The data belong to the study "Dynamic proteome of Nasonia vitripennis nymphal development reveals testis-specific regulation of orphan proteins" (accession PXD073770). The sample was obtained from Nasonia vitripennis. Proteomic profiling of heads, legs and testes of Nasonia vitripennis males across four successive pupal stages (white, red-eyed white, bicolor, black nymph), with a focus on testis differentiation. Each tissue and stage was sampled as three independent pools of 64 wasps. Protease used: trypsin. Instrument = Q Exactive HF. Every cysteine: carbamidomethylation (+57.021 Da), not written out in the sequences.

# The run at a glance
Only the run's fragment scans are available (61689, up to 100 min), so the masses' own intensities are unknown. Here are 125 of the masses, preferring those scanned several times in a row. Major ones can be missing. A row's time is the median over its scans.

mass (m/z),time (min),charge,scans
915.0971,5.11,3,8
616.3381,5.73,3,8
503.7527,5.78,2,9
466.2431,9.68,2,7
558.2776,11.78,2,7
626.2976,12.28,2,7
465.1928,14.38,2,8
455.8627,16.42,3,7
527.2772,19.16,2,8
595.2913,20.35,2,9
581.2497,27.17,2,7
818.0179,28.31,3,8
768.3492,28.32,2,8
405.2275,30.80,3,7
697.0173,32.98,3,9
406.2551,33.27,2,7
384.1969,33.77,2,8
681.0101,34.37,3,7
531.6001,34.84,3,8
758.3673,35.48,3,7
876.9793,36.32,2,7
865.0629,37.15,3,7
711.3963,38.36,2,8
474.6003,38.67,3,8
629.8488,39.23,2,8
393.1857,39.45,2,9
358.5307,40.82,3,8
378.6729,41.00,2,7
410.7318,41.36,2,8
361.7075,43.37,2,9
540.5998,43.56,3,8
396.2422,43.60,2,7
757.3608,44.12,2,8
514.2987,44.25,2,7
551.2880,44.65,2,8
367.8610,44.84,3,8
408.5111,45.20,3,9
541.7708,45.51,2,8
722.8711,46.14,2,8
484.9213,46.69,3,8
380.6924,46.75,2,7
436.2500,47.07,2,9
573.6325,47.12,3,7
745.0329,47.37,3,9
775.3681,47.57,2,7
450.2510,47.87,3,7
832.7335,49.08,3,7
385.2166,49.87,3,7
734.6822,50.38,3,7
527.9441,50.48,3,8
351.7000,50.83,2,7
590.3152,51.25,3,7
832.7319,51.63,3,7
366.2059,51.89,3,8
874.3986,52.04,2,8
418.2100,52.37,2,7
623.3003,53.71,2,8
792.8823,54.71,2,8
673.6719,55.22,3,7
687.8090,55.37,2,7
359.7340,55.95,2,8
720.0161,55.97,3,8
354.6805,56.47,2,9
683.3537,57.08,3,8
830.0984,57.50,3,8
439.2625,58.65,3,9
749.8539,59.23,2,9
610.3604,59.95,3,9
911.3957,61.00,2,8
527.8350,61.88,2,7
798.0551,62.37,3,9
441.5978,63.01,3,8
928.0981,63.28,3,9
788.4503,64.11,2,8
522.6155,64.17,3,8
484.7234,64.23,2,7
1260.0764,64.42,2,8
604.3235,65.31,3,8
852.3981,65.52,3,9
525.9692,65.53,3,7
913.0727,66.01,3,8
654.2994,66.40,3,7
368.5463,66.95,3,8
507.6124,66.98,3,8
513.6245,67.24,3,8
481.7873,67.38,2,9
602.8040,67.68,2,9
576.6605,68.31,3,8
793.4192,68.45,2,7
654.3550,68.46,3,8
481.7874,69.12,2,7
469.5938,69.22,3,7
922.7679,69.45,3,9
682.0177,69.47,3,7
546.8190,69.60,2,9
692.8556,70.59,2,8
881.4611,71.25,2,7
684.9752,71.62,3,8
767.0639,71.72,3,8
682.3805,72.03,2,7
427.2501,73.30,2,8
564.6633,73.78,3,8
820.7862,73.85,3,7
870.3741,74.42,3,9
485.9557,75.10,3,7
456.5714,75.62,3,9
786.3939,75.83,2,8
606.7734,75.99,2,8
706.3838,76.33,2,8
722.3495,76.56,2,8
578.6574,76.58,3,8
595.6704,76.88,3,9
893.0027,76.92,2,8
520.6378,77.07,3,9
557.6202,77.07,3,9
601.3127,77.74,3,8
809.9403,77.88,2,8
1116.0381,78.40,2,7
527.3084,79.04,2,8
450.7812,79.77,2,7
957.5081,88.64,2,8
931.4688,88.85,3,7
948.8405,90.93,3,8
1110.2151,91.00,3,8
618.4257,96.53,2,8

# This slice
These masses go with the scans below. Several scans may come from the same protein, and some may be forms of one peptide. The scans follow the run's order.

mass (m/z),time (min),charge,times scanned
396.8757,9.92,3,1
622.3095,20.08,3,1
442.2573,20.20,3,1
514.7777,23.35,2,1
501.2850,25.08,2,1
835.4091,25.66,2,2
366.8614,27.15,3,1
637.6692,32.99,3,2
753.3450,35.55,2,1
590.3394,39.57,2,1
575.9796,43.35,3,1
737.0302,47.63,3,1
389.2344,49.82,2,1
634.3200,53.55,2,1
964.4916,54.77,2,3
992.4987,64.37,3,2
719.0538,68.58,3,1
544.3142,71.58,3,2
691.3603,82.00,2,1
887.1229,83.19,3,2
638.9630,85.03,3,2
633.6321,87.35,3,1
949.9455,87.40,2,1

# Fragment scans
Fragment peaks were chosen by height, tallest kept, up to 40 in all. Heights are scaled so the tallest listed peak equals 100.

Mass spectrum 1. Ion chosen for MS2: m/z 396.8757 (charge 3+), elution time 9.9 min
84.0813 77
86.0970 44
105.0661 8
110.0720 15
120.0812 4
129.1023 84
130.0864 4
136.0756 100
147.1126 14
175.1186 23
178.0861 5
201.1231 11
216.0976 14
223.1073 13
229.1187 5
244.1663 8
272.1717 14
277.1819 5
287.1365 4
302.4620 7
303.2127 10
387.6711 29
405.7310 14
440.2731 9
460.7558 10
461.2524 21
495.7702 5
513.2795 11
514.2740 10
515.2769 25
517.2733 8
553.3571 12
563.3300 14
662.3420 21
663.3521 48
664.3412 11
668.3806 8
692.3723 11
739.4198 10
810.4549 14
Candidates, best first:
1. YSQAADLHKR (almost certain)
Interpreted peaks:
175.12 y1 +R
303.21 y2 +K
440.27 y3 +H
553.36 y4 +L
277.18 y4²⁺
668.38 y5 +D
739.42 y6 +A
810.45 y7 +A
405.73 y7²⁺
513.28 y9²⁺ +SQ
460.76 y8-H2O²⁺
461.25 y8-NH3²⁺
223.11 a2
201.12 internal-DL-CO
216.10 internal-SQ
229.12 internal-DL
287.14 internal-SQA
84.08 imm(K-NH3)
86.10 imm(L/I)
110.07 imm(H)
136.08 imm(Y)

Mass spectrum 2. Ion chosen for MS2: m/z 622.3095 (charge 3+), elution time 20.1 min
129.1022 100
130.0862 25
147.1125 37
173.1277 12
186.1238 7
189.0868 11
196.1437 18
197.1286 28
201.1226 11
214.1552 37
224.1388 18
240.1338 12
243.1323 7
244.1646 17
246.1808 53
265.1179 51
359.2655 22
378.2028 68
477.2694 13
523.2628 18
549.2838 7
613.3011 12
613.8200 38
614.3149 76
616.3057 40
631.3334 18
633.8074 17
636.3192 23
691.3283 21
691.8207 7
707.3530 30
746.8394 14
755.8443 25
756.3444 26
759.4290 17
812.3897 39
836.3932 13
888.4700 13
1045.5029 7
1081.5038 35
Candidates, best first:
1. QIIEDGKGSTEASTTAEK (almost certain)
Interpreted peaks:
147.11 y1 +K
549.28 y5
636.32 y6 +S
707.35 y7 +A
836.39 y8 +E
1081.50 y11 +GST
633.81 y13²⁺ +GK
691.33 y14²⁺ +D
755.84 y15²⁺ +E
812.39 y16²⁺ +I
129.10 y1-H2O
130.09 y1-NH3
746.84 y15-H2O²⁺
224.14 b2-H2O
214.16 a2
616.31 precursor-H2O³⁺
756.34 y15²⁺+i

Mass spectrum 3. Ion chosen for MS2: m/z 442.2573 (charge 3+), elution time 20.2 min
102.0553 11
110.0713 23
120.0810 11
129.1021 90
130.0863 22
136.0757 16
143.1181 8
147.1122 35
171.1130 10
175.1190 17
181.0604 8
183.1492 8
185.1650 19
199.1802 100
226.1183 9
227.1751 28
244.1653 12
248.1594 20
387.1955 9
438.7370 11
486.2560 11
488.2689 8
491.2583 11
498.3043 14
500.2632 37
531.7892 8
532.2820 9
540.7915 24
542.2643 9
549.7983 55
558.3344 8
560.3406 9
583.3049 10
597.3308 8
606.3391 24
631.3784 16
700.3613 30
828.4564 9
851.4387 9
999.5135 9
Candidates, best first:
1. LLVGNKSDLHTK (almost certain)
Interpreted peaks:
147.11 y1 +K
248.16 y2 +T
498.30 y4 +LH
700.36 y6 +SD
828.46 y7 +K
999.51 y9 +GN
500.26 y9²⁺
549.80 y10²⁺ +V
606.34 y11²⁺ +L
227.18 b2 +LL
129.10 y1-H2O
130.09 y1-NH3
491.26 y9-H2O²⁺
540.79 y10-H2O²⁺
597.33 y11-H2O²⁺
199.18 a2
387.20 internal-GNKS
110.07 imm(H)

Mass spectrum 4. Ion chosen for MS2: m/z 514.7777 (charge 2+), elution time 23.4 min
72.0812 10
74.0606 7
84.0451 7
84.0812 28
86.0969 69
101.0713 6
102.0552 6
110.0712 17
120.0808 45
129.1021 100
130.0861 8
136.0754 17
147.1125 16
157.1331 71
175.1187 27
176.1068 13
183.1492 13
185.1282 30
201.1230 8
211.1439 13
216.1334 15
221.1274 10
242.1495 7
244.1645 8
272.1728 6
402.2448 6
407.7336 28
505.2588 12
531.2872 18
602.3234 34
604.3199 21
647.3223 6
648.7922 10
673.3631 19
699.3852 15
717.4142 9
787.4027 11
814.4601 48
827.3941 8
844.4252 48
Candidates, best first:
1. ALGNAAEQVR (almost certain)
Interpreted peaks:
175.12 y1 +R
402.24 y3 +QV
531.29 y4 +E
602.32 y5 +A
673.36 y6 +A
787.40 y7 +N
844.43 y8 +G
185.13 b2 +AL
242.15 b3 +G
827.39 y8-NH3
157.13 a2
72.08 imm(V)
84.05 imm(E-H2O)
86.10 imm(L/I)
101.07 imm(Q)
102.06 imm(E)

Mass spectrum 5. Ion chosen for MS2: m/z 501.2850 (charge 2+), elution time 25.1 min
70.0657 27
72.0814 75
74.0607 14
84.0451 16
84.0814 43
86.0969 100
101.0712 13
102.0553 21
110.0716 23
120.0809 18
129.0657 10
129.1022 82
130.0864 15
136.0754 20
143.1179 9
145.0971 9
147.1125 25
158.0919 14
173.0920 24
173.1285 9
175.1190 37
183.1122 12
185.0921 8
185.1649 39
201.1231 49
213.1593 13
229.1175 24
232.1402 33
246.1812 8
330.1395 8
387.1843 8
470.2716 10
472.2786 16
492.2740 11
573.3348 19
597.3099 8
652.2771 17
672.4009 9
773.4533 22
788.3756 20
Candidates, best first:
1. VETVLQQGK (almost certain)
Interpreted peaks:
147.11 y1 +K
573.33 y5
672.40 y6 +V
773.45 y7 +T
229.12 b2 +VE
129.10 y1-H2O
130.09 y1-NH3
201.12 a2
492.27 precursor-H2O²⁺
72.08 imm(V)
74.06 imm(T)
84.05 imm(E-H2O)
84.08 imm(K-NH3)
86.10 imm(L/I)
101.07 imm(Q)
102.06 imm(E)

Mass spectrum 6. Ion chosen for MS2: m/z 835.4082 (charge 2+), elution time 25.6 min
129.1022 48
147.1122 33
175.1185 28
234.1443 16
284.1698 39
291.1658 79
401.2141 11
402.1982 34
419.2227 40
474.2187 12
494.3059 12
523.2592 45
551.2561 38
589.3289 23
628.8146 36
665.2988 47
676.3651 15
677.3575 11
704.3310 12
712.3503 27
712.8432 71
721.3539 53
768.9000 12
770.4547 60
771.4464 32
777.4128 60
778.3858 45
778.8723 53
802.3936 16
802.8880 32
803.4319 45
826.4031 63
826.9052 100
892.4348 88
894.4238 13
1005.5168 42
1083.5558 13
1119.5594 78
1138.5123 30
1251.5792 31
Candidates, best first:
1. IDQGHNIDTSGIQGSK (almost certain)
Interpreted peaks:
147.11 y1 +K
234.14 y2 +S
291.17 y3 +G
419.22 y4 +Q
589.33 y6 +GI
676.37 y7 +S
777.41 y8 +T
892.43 y9 +D
1005.52 y10 +I
1119.56 y11 +N
628.81 y12²⁺ +H
721.35 y14²⁺ +QG
778.87 y15²⁺ +D
551.26 b5
665.30 b6 +N
778.39 b7 +I
1138.51 b11
1251.58 b12 +I
129.10 y1-H2O
401.21 y4-H2O
402.20 y4-NH3
712.35 y14-H2O²⁺
712.84 y14-NH3²⁺
523.26 a5
826.40 precursor-H2O²⁺
826.91 precursor-NH3²⁺

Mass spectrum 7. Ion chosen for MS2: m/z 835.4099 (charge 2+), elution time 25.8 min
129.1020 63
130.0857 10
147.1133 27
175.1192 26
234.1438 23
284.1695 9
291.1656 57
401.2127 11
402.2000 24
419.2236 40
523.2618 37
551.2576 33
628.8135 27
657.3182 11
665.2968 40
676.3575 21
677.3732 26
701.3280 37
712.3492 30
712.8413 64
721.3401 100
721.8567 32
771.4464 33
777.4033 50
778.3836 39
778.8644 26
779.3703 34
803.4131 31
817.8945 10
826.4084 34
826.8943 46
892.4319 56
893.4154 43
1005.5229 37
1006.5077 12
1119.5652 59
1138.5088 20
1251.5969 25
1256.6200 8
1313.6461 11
The same precursor as scan 6 and at about the same time. The peaks in common include that scan's y4, y7, y8, y9, y10, y11, y12²⁺ and y15²⁺.
Candidates, best first:
1. IDQGHNIDTSGIQGSK (almost certain)
Interpreted peaks:
147.11 y1 +K
234.14 y2 +S
291.17 y3 +G
419.22 y4 +Q
676.36 y7 +SGI
777.40 y8 +T
892.43 y9 +D
1005.52 y10 +I
1119.57 y11 +N
1256.62 y12 +H
628.81 y12²⁺
1313.65 y13 +G
657.32 y13²⁺
778.86 y15²⁺ +DQ
551.26 b5
665.30 b6 +N
778.38 b7 +I
893.42 b8 +D
1138.51 b11 +TSG
1251.60 b12 +I
129.10 y1-H2O
130.09 y1-NH3
401.21 y4-H2O
402.20 y4-NH3
712.35 y14-H2O²⁺
712.84 y14-NH3²⁺
523.26 a5
826.41 precursor-H2O²⁺
826.89 precursor-NH3²⁺
779.37 y15²⁺+i

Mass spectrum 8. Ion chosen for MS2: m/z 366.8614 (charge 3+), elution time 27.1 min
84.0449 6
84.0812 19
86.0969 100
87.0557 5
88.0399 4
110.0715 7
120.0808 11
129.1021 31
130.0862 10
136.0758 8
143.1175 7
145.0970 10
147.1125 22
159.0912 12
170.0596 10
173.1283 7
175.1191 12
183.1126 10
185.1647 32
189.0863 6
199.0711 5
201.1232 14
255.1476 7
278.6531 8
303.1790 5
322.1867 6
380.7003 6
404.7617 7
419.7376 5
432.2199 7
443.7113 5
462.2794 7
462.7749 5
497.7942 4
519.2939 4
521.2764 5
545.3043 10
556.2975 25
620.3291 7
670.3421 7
Candidates, best first:
1. LVDTNPHFR (almost certain)
Interpreted peaks:
175.12 y1 +R
322.19 y2 +F
556.30 y4 +PH
278.65 y4²⁺
670.34 y5 +N
443.71 y7²⁺ +DT
185.16 a2
86.10 imm(L/I)
87.06 imm(N)
88.04 imm(D)
110.07 imm(H)
120.08 imm(F)

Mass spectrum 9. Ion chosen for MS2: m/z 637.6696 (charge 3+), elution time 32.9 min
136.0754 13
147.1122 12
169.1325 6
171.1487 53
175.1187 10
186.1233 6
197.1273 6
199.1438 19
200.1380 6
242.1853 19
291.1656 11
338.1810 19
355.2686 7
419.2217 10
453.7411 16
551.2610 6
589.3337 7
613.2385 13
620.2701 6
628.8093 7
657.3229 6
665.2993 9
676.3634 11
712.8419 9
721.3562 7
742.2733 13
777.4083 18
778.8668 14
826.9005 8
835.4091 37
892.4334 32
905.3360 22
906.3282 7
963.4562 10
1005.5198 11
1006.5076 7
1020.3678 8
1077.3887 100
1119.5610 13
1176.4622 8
Compared with scan 7, the neutral mass is about 241.18 Da heavier. Shared peaks include that scan's y7, y8, y9, y10, y11, y12²⁺, y13²⁺ and y15²⁺.
Candidates, best first:
1. LKIDQGHNIDTSGIQGSK (almost certain)
Interpreted peaks:
147.11 y1 +K
291.17 y3 +GS
419.22 y4 +Q
589.33 y6 +GI
676.36 y7 +S
777.41 y8 +T
892.43 y9 +D
1005.52 y10 +I
1119.56 y11 +N
628.81 y12²⁺ +H
657.32 y13²⁺ +G
721.36 y14²⁺ +Q
778.87 y15²⁺ +D
835.41 y16²⁺ +I
242.19 b2 +LK
355.27 b3 +I
453.74 b8²⁺
712.84 y14-NH3²⁺
826.90 y16-NH3²⁺
169.13 b3-H2O²⁺

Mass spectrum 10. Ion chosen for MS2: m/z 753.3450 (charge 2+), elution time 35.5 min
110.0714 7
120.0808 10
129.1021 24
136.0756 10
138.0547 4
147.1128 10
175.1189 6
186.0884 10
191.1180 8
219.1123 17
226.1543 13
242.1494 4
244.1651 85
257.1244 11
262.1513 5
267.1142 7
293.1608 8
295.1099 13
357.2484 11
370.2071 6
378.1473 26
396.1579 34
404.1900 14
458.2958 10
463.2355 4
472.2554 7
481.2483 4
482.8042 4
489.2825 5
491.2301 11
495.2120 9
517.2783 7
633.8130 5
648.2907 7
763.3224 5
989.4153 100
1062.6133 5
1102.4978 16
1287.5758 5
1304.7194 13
Candidates, best first:
1. FAGQLPEDEQESR (almost certain)
Interpreted peaks:
175.12 y1 +R
262.15 y2 +S
648.29 y5 +EQE
763.32 y6 +D
989.42 y8 +PE
495.21 y8²⁺
1102.50 y9 +L
1287.58 y11 +GQ
219.11 b2 +FA
404.19 b4 +GQ
517.28 b5 +L
191.12 a2
489.28 a5
257.12 internal-AGQ
370.21 internal-AGQL
120.08 imm(F)

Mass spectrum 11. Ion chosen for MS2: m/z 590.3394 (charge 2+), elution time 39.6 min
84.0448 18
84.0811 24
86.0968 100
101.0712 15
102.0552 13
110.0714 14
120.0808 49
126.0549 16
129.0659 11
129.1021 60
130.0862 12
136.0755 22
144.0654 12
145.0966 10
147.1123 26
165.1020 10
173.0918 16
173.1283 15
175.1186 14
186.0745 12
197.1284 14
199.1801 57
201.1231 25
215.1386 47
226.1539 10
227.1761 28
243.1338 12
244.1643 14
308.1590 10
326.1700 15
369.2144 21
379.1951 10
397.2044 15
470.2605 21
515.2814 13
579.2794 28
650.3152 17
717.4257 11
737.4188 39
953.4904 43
Candidates, best first:
1. ILSEPVAPEPK (highly likely)
Interpreted peaks:
147.11 y1 +K
244.16 y2 +P
470.26 y4 +PE
737.42 y7 +PVA
369.21 y7²⁺
953.49 y9 +SE
227.18 b2 +IL
129.10 y1-H2O
130.09 y1-NH3
226.15 y2-H2O
199.18 a2
308.16 internal-EPV-H2O
326.17 internal-EPV
84.04 imm(E-H2O)
84.08 imm(K-NH3)
86.10 imm(L/I)
102.06 imm(E)

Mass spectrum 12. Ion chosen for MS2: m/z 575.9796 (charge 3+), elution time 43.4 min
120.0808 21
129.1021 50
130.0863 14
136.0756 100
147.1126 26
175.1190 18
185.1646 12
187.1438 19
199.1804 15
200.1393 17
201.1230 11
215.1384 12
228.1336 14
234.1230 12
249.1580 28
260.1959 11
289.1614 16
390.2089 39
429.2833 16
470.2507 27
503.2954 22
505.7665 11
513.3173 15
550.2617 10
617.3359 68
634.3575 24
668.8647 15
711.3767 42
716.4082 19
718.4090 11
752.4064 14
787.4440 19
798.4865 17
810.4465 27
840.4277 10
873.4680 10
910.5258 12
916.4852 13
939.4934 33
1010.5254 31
Candidates, best first:
1. VTDRAPAVEAVNLTGGR (almost certain)
Interpreted peaks:
175.12 y1 +R
289.16 y3 +GG
390.21 y4 +T
503.30 y5 +L
617.34 y6 +N
716.41 y7 +V
787.44 y8 +A
916.49 y9 +E
201.12 b2 +VT
711.38 b7
810.45 b8 +V
939.49 b9 +E
470.25 b9²⁺
1010.53 b10 +A
505.77 b10²⁺
668.86 b13²⁺ +VNL
187.14 internal-LT-CO
200.14 internal-NL-CO
215.14 internal-LT
228.13 internal-NL

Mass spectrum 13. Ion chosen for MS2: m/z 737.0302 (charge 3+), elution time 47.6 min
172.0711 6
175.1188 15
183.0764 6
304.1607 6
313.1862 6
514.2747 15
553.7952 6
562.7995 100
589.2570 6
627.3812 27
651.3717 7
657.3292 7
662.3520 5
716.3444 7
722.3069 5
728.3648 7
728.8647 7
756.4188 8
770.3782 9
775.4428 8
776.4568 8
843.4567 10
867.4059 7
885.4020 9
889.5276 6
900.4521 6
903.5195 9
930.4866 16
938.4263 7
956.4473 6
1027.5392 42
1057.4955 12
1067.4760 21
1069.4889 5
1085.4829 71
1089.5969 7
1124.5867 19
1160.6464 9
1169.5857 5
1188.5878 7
Candidates, best first:
1. EADGQLRDAEPPSSEPEIIR (almost certain)
Interpreted peaks:
175.12 y1 +R
627.38 y5
756.42 y6 +E
843.46 y7 +S
930.49 y8 +S
1027.54 y9 +P
514.27 y9²⁺
1124.59 y10 +P
562.80 y10²⁺
770.38 b7
885.40 b8 +D
956.45 b9 +A
1085.48 b10 +E
553.80 y10-H2O²⁺
183.08 b2-H2O
938.43 b9-H2O
1067.48 b10-H2O
1057.50 a10

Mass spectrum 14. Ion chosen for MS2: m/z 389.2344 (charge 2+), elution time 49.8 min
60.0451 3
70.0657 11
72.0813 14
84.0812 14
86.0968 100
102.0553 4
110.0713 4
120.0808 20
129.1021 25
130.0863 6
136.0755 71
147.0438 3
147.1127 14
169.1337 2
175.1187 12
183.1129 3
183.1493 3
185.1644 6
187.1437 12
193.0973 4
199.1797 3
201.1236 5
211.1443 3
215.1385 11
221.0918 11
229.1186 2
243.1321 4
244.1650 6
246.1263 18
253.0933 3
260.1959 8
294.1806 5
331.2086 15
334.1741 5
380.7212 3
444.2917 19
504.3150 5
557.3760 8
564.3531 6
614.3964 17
Candidates, best first:
1. YGLLGVR (almost certain)
Interpreted peaks:
175.12 y1 +R
331.21 y3 +GV
444.29 y4 +L
557.38 y5 +L
614.40 y6 +G
221.09 b2 +YG
334.17 b3 +L
193.10 a2
380.72 precursor-NH3²⁺
72.08 imm(V)
86.10 imm(L/I)
136.08 imm(Y)

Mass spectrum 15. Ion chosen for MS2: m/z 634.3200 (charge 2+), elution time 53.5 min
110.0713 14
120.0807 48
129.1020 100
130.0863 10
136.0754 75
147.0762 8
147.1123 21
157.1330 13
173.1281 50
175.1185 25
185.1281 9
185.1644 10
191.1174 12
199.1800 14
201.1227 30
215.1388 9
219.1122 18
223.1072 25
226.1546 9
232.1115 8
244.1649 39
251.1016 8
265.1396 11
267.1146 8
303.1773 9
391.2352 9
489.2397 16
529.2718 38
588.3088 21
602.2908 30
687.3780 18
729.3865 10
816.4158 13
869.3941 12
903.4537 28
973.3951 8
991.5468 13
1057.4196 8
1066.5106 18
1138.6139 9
Candidates, best first:
1. SLYSEVVANER picked at isotope +1 (almost certain)
Interpreted peaks:
175.12 y1 +R
489.24 y4 +ANE
588.31 y5 +V
687.38 y6 +V
816.42 y7 +E
903.45 y8 +S
1066.51 y9 +Y
201.12 b2 +SL
173.13 a2
136.08 imm(Y)

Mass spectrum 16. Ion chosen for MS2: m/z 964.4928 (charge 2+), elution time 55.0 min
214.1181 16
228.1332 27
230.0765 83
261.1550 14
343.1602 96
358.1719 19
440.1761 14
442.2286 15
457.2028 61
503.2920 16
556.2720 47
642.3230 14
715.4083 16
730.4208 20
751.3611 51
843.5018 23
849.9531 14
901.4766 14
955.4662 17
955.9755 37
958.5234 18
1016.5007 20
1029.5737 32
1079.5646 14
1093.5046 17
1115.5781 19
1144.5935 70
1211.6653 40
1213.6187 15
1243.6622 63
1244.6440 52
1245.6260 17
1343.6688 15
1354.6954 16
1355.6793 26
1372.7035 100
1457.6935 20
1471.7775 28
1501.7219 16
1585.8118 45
Candidates, best first:
1. NDINVEVDADLNLNNKK (highly likely)
Interpreted peaks:
503.29 y4
730.42 y6 +NL
843.50 y7 +L
958.52 y8 +D
1029.57 y9 +A
1144.59 y10 +D
1243.66 y11 +V
1372.70 y12 +E
1471.78 y13 +V
1585.81 y14 +N
849.95 y15²⁺ +I
230.08 b2 +ND
343.16 b3 +I
457.20 b4 +N
556.27 b5 +V
1354.70 y12-H2O
1355.68 y12-NH3
440.18 b4-NH3
955.98 precursor-NH3²⁺
214.12 internal-NV
228.13 internal-IN
442.23 internal-DINV

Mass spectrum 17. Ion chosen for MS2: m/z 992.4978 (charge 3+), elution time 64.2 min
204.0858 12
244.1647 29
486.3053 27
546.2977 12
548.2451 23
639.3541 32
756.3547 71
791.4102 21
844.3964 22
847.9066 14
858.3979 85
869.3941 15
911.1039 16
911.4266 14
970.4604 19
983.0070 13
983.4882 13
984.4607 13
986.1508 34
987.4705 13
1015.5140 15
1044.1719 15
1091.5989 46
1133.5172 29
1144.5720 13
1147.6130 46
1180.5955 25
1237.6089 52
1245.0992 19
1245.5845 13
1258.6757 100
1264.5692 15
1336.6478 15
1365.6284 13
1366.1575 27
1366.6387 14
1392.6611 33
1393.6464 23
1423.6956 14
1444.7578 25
Candidates, best first: no peptide assigned

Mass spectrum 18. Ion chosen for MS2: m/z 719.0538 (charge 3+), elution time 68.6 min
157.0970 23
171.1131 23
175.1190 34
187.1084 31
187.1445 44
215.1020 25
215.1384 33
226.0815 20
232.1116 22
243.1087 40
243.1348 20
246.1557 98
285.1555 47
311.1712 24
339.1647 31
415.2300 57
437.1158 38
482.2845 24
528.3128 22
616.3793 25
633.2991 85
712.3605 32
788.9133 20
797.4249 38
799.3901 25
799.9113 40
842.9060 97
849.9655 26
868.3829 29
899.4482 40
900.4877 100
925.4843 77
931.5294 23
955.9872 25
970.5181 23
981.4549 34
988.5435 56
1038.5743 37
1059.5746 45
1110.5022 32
Candidates, best first:
1. GVQYLQEQGLLGATVDHVAR picked at isotope +1 (highly likely)
Interpreted peaks:
175.12 y1 +R
246.16 y2 +A
482.28 y4 +HV
797.42 y7 +TVD
925.48 y9 +GA
1038.57 y10 +L
157.10 b2 +GV
285.16 b3 +Q
788.91 y15-NH3²⁺

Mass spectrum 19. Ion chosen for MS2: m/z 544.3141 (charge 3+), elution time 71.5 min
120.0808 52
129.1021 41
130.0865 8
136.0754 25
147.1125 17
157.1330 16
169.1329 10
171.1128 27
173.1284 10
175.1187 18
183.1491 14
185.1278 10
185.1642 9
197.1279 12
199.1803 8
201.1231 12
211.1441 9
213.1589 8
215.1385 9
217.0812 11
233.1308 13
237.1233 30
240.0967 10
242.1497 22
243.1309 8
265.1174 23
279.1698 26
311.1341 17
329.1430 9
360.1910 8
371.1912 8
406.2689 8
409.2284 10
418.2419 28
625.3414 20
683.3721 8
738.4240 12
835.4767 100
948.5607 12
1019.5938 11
Candidates, best first:
1. LGALEQALPLAEHLR (almost certain)
Interpreted peaks:
175.12 y1 +R
625.34 y5
738.42 y6 +L
835.48 y7 +P
418.24 y7²⁺
948.56 y8 +L
1019.59 y9 +A
171.11 b2 +LG
242.15 b3 +A
683.37 b7
311.13 internal-EQA-H2O
329.14 internal-EQA
371.19 internal-LEQ

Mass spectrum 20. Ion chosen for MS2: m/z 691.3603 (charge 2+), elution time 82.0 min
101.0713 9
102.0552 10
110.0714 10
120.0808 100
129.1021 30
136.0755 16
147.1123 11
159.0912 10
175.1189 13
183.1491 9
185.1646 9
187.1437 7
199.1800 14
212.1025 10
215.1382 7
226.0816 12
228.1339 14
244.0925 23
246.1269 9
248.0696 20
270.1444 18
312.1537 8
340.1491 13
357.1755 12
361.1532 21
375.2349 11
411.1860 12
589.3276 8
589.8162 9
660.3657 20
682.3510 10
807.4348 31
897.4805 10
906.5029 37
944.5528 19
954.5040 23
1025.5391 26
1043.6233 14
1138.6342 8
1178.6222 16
Candidates, best first:
1. QDIAFFAVDSLR (almost certain)
Interpreted peaks:
175.12 y1 +R
375.23 y3 +SL
589.33 y5 +VD
660.37 y6 +A
807.43 y7 +F
954.50 y8 +F
1025.54 y9 +A
1138.63 y10 +I
244.09 b2 +QD
357.18 b3 +I
226.08 b2-H2O
340.15 b3-NH3
411.19 b4-NH3
101.07 a1
682.35 precursor-H2O²⁺
120.08 imm(F)

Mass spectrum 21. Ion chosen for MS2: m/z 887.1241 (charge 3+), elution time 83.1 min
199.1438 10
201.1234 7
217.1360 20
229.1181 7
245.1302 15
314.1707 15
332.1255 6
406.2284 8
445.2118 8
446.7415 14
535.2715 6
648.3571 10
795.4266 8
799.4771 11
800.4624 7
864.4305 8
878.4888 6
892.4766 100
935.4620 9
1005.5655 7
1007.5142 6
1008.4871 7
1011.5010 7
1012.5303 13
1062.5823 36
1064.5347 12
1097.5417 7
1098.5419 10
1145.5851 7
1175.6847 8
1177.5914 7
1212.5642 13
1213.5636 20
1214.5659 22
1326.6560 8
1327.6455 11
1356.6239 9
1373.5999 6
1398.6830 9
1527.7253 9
Candidates, best first:
1. VVDYTTAKEYADQLGIPFLETSAK (almost certain)
Interpreted peaks:
406.23 y4
535.27 y5 +E
648.36 y6 +L
795.43 y7 +F
892.48 y8 +P
446.74 y8²⁺
1005.57 y9 +I
1062.58 y10 +G
199.14 b2 +VV
314.17 b3 +D
1007.51 b9
1356.62 b12 +YAD
201.12 y2-NH3
245.13 internal-PF

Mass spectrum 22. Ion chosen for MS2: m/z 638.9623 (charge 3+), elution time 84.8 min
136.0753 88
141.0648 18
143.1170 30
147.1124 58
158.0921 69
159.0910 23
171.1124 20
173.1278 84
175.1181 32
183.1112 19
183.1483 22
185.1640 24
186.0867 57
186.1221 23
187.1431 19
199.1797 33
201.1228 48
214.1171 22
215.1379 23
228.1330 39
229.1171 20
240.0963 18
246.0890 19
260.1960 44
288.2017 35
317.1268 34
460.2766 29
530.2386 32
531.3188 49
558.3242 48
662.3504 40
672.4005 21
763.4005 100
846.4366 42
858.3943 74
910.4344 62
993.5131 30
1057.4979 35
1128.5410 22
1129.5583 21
Candidates, best first:
1. NAMNVEQAFM(+15.99)TMAAEIK (almost certain)
Interpreted peaks:
147.11 y1 +K
260.20 y2 +I
460.28 y4 +AE
662.35 y6 +MA
763.40 y7 +T
910.43 y8 +M(+15.99)
1057.50 y9 +F
1128.54 y10 +A
186.09 b2 +NA
317.13 b3 +M
530.24 b5 +NV
846.44 y8-CH4SO
158.09 a2
186.12 internal-NV-CO
201.12 internal-VE-CO
214.12 internal-NV
229.12 internal-VE
246.09 internal-MN

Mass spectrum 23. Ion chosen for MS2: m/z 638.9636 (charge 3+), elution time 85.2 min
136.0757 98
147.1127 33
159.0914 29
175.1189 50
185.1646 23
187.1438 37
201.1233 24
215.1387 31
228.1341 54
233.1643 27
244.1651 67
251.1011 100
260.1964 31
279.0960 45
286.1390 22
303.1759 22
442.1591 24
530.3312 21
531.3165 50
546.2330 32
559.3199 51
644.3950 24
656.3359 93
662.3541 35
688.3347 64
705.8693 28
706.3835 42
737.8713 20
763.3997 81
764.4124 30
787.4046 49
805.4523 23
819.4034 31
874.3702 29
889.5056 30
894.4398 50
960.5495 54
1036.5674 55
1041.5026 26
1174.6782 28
Same precursor as scan 22 and at about the same time. A modification may sit on another residue here, which would move the fragments between the two sites. Recurring here: scan 22's y1, y2, y6 and y7.
Candidates, best first:
1. NAM(+15.99)NVEQAFMTMAAEIK (almost certain)
Interpreted peaks:
147.11 y1 +K
260.20 y2 +I
531.32 y5 +AAE
662.35 y6 +M
763.40 y7 +T
894.44 y8 +M
1041.50 y9 +F
546.23 b5
874.37 b8 +EQA

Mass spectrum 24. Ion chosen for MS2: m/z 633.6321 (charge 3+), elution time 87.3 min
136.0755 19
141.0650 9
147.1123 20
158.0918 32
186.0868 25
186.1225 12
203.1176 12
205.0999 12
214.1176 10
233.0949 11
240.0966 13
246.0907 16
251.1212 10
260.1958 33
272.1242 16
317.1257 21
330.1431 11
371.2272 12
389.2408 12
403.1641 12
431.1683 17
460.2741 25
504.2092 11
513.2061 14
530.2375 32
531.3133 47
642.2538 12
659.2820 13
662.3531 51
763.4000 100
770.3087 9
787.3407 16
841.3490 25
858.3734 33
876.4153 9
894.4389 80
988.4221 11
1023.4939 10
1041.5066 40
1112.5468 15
Relative to scan 22, the neutral mass is about 15.99 Da lighter. Shared peaks include that scan's b2, b3, b5, y1, y2, y4, y6 and y7. Shifted by that mass: scan 22's y8 to 894.44, y9 to 1041.51, y10 to 1112.55.
Candidates, best first:
1. NAMNVEQAFMTMAAEIK (almost certain)
Interpreted peaks:
147.11 y1 +K
260.20 y2 +I
389.24 y3 +E
460.27 y4 +A
531.31 y5 +A
662.35 y6 +M
763.40 y7 +T
894.44 y8 +M
1041.51 y9 +F
1112.55 y10 +A
186.09 b2 +NA
317.13 b3 +M
431.17 b4 +N
530.24 b5 +V
659.28 b6 +E
787.34 b7 +Q
858.37 b8 +A
371.23 y3-H2O
1023.49 y9-H2O
513.21 b5-NH3
642.25 b6-NH3
770.31 b7-NH3
841.35 b8-NH3
988.42 b9-NH3
158.09 a2
186.12 internal-NV-CO
205.10 internal-MT-CO
214.12 internal-NV
233.09 internal-MT
246.09 internal-MN
272.12 internal-AAE
403.16 internal-MAAE

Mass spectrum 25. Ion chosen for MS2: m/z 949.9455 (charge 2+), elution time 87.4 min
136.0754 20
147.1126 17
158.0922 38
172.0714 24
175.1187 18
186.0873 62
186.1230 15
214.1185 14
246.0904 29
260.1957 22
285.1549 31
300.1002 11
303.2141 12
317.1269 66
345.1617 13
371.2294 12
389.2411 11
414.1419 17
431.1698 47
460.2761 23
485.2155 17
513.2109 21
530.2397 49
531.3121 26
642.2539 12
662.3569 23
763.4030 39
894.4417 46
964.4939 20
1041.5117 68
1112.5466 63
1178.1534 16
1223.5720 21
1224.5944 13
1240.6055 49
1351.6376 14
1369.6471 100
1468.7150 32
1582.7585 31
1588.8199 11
Same neutral mass as scan 24, in a different charge state and at about the same time. The peaks in common include that scan's y3, y4, y5, y6, y7, y8, y9 and y10.
Candidates, best first:
1. NAMNVEQAFMTMAAEIK (almost certain)
Interpreted peaks:
147.11 y1 +K
260.20 y2 +I
389.24 y3 +E
460.28 y4 +A
531.31 y5 +A
662.36 y6 +M
763.40 y7 +T
894.44 y8 +M
1041.51 y9 +F
1112.55 y10 +A
1240.61 y11 +Q
1369.65 y12 +E
1468.72 y13 +V
1582.76 y14 +N
186.09 b2 +NA
317.13 b3 +M
431.17 b4 +N
530.24 b5 +V
371.23 y3-H2O
1223.57 y11-NH3
1351.64 y12-H2O
300.10 b3-NH3
414.14 b4-NH3
513.21 b5-NH3
642.25 b6-NH3
158.09 a2
186.12 internal-NV-CO
214.12 internal-NV
246.09 internal-MN
345.16 internal-MNV

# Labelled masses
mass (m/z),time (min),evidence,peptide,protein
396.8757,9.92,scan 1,YSQAADLHKR,Microtubule-actin cross-linking factor 1 (A0A7M7Q4I4)
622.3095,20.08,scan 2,QIIEDGKGSTEASTTAEK,Microtubule-actin cross-linking factor 1 (A0A7M7Q4I4)
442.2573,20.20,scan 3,LLVGNKSDLHTK,Ras-related protein Rab-1A (A0A7M7GC71)
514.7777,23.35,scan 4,ALGNAAEQVR,Microtubule-actin cross-linking factor 1 (A0A7M7Q4I4)
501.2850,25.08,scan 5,VETVLQQGK,Microtubule-actin cross-linking factor 1 (A0A7M7Q4I4)
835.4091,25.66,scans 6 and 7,IDQGHNIDTSGIQGSK,Ras-related protein Rab-1A (A0A7M7GC71)
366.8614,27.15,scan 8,LVDTNPHFR,Microtubule-actin cross-linking factor 1 (A0A7M7Q4I4)
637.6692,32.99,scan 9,LKIDQGHNIDTSGIQGSK,Ras-related protein Rab-1A (A0A7M7GC71)
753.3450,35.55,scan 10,FAGQLPEDEQESR,Microtubule-actin cross-linking factor 1 (A0A7M7Q4I4)
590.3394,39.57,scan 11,ILSEPVAPEPK,Microtubule-actin cross-linking factor 1 (A0A7M7Q4I4)
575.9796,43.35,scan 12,VTDRAPAVEAVNLTGGR,Microtubule-actin cross-linking factor 1 (A0A7M7Q4I4)
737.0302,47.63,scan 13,EADGQLRDAEPPSSEPEIIR,Microtubule-actin cross-linking factor 1 (A0A7M7Q4I4)
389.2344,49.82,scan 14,YGLLGVR,Microtubule-actin cross-linking factor 1 (A0A7M7Q4I4)
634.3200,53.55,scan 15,SLYSEVVANER picked at isotope +1,Microtubule-actin cross-linking factor 1 (A0A7M7Q4I4)
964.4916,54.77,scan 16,NDINVEVDADLNLNNKK,Apolipophorins (A0A7M7G5E8)
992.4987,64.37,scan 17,unknown,-
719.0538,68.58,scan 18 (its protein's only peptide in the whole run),GVQYLQEQGLLGATVDHVAR picked at isotope +1,SEC7 domain-containing protein (A0A7M7IVV6) (rests on one peptide)
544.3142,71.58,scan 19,LGALEQALPLAEHLR,Microtubule-actin cross-linking factor 1 (A0A7M7Q4I4)
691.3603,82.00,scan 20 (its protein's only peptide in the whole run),QDIAFFAVDSLR,SEC7 domain-containing protein (A0A7M7IVV6) (rests on one peptide)
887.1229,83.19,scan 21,VVDYTTAKEYADQLGIPFLETSAK,Ras-related protein Rab-1A (A0A7M7GC71)
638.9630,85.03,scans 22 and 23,NAM(+15.99)NVEQAFMTMAAEIK,Ras-related protein Rab-1A (A0A7M7GC71)
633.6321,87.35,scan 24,NAMNVEQAFMTMAAEIK,Ras-related protein Rab-1A (A0A7M7GC71)
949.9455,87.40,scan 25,NAMNVEQAFMTMAAEIK,Ras-related protein Rab-1A (A0A7M7GC71)

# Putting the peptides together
- Scans 1, 2, 4, 5, 8, 10, 11, 12, 13, 14, 15 and 19: 12 peptides of Microtubule-actin cross-linking factor 1 (A0A7M7Q4I4). These scans cover residues 464-473, 520-528, 1240-1256, 4564-4574, 4585-4595, 5021-5027, 6353-6372, 6437-6451, 6569-6578, 6952-6969, 7053-7061 and 7460-7472 of its 8240 residues.
- Scans 3, 6, 7, 9, 21, 22, 23, 24 and 25: 5 peptides of Ras-related protein Rab-1A (100114465, A0A7M7GC71). These scans cover residues 120-131, 133-173 and 190-207 of its 211 residues.
- Scans 18 and 20: 2 peptides of SEC7 domain-containing protein (A0A7M7IVV6). These scans cover residues 706-725 and 1185-1196 of its 1819 residues.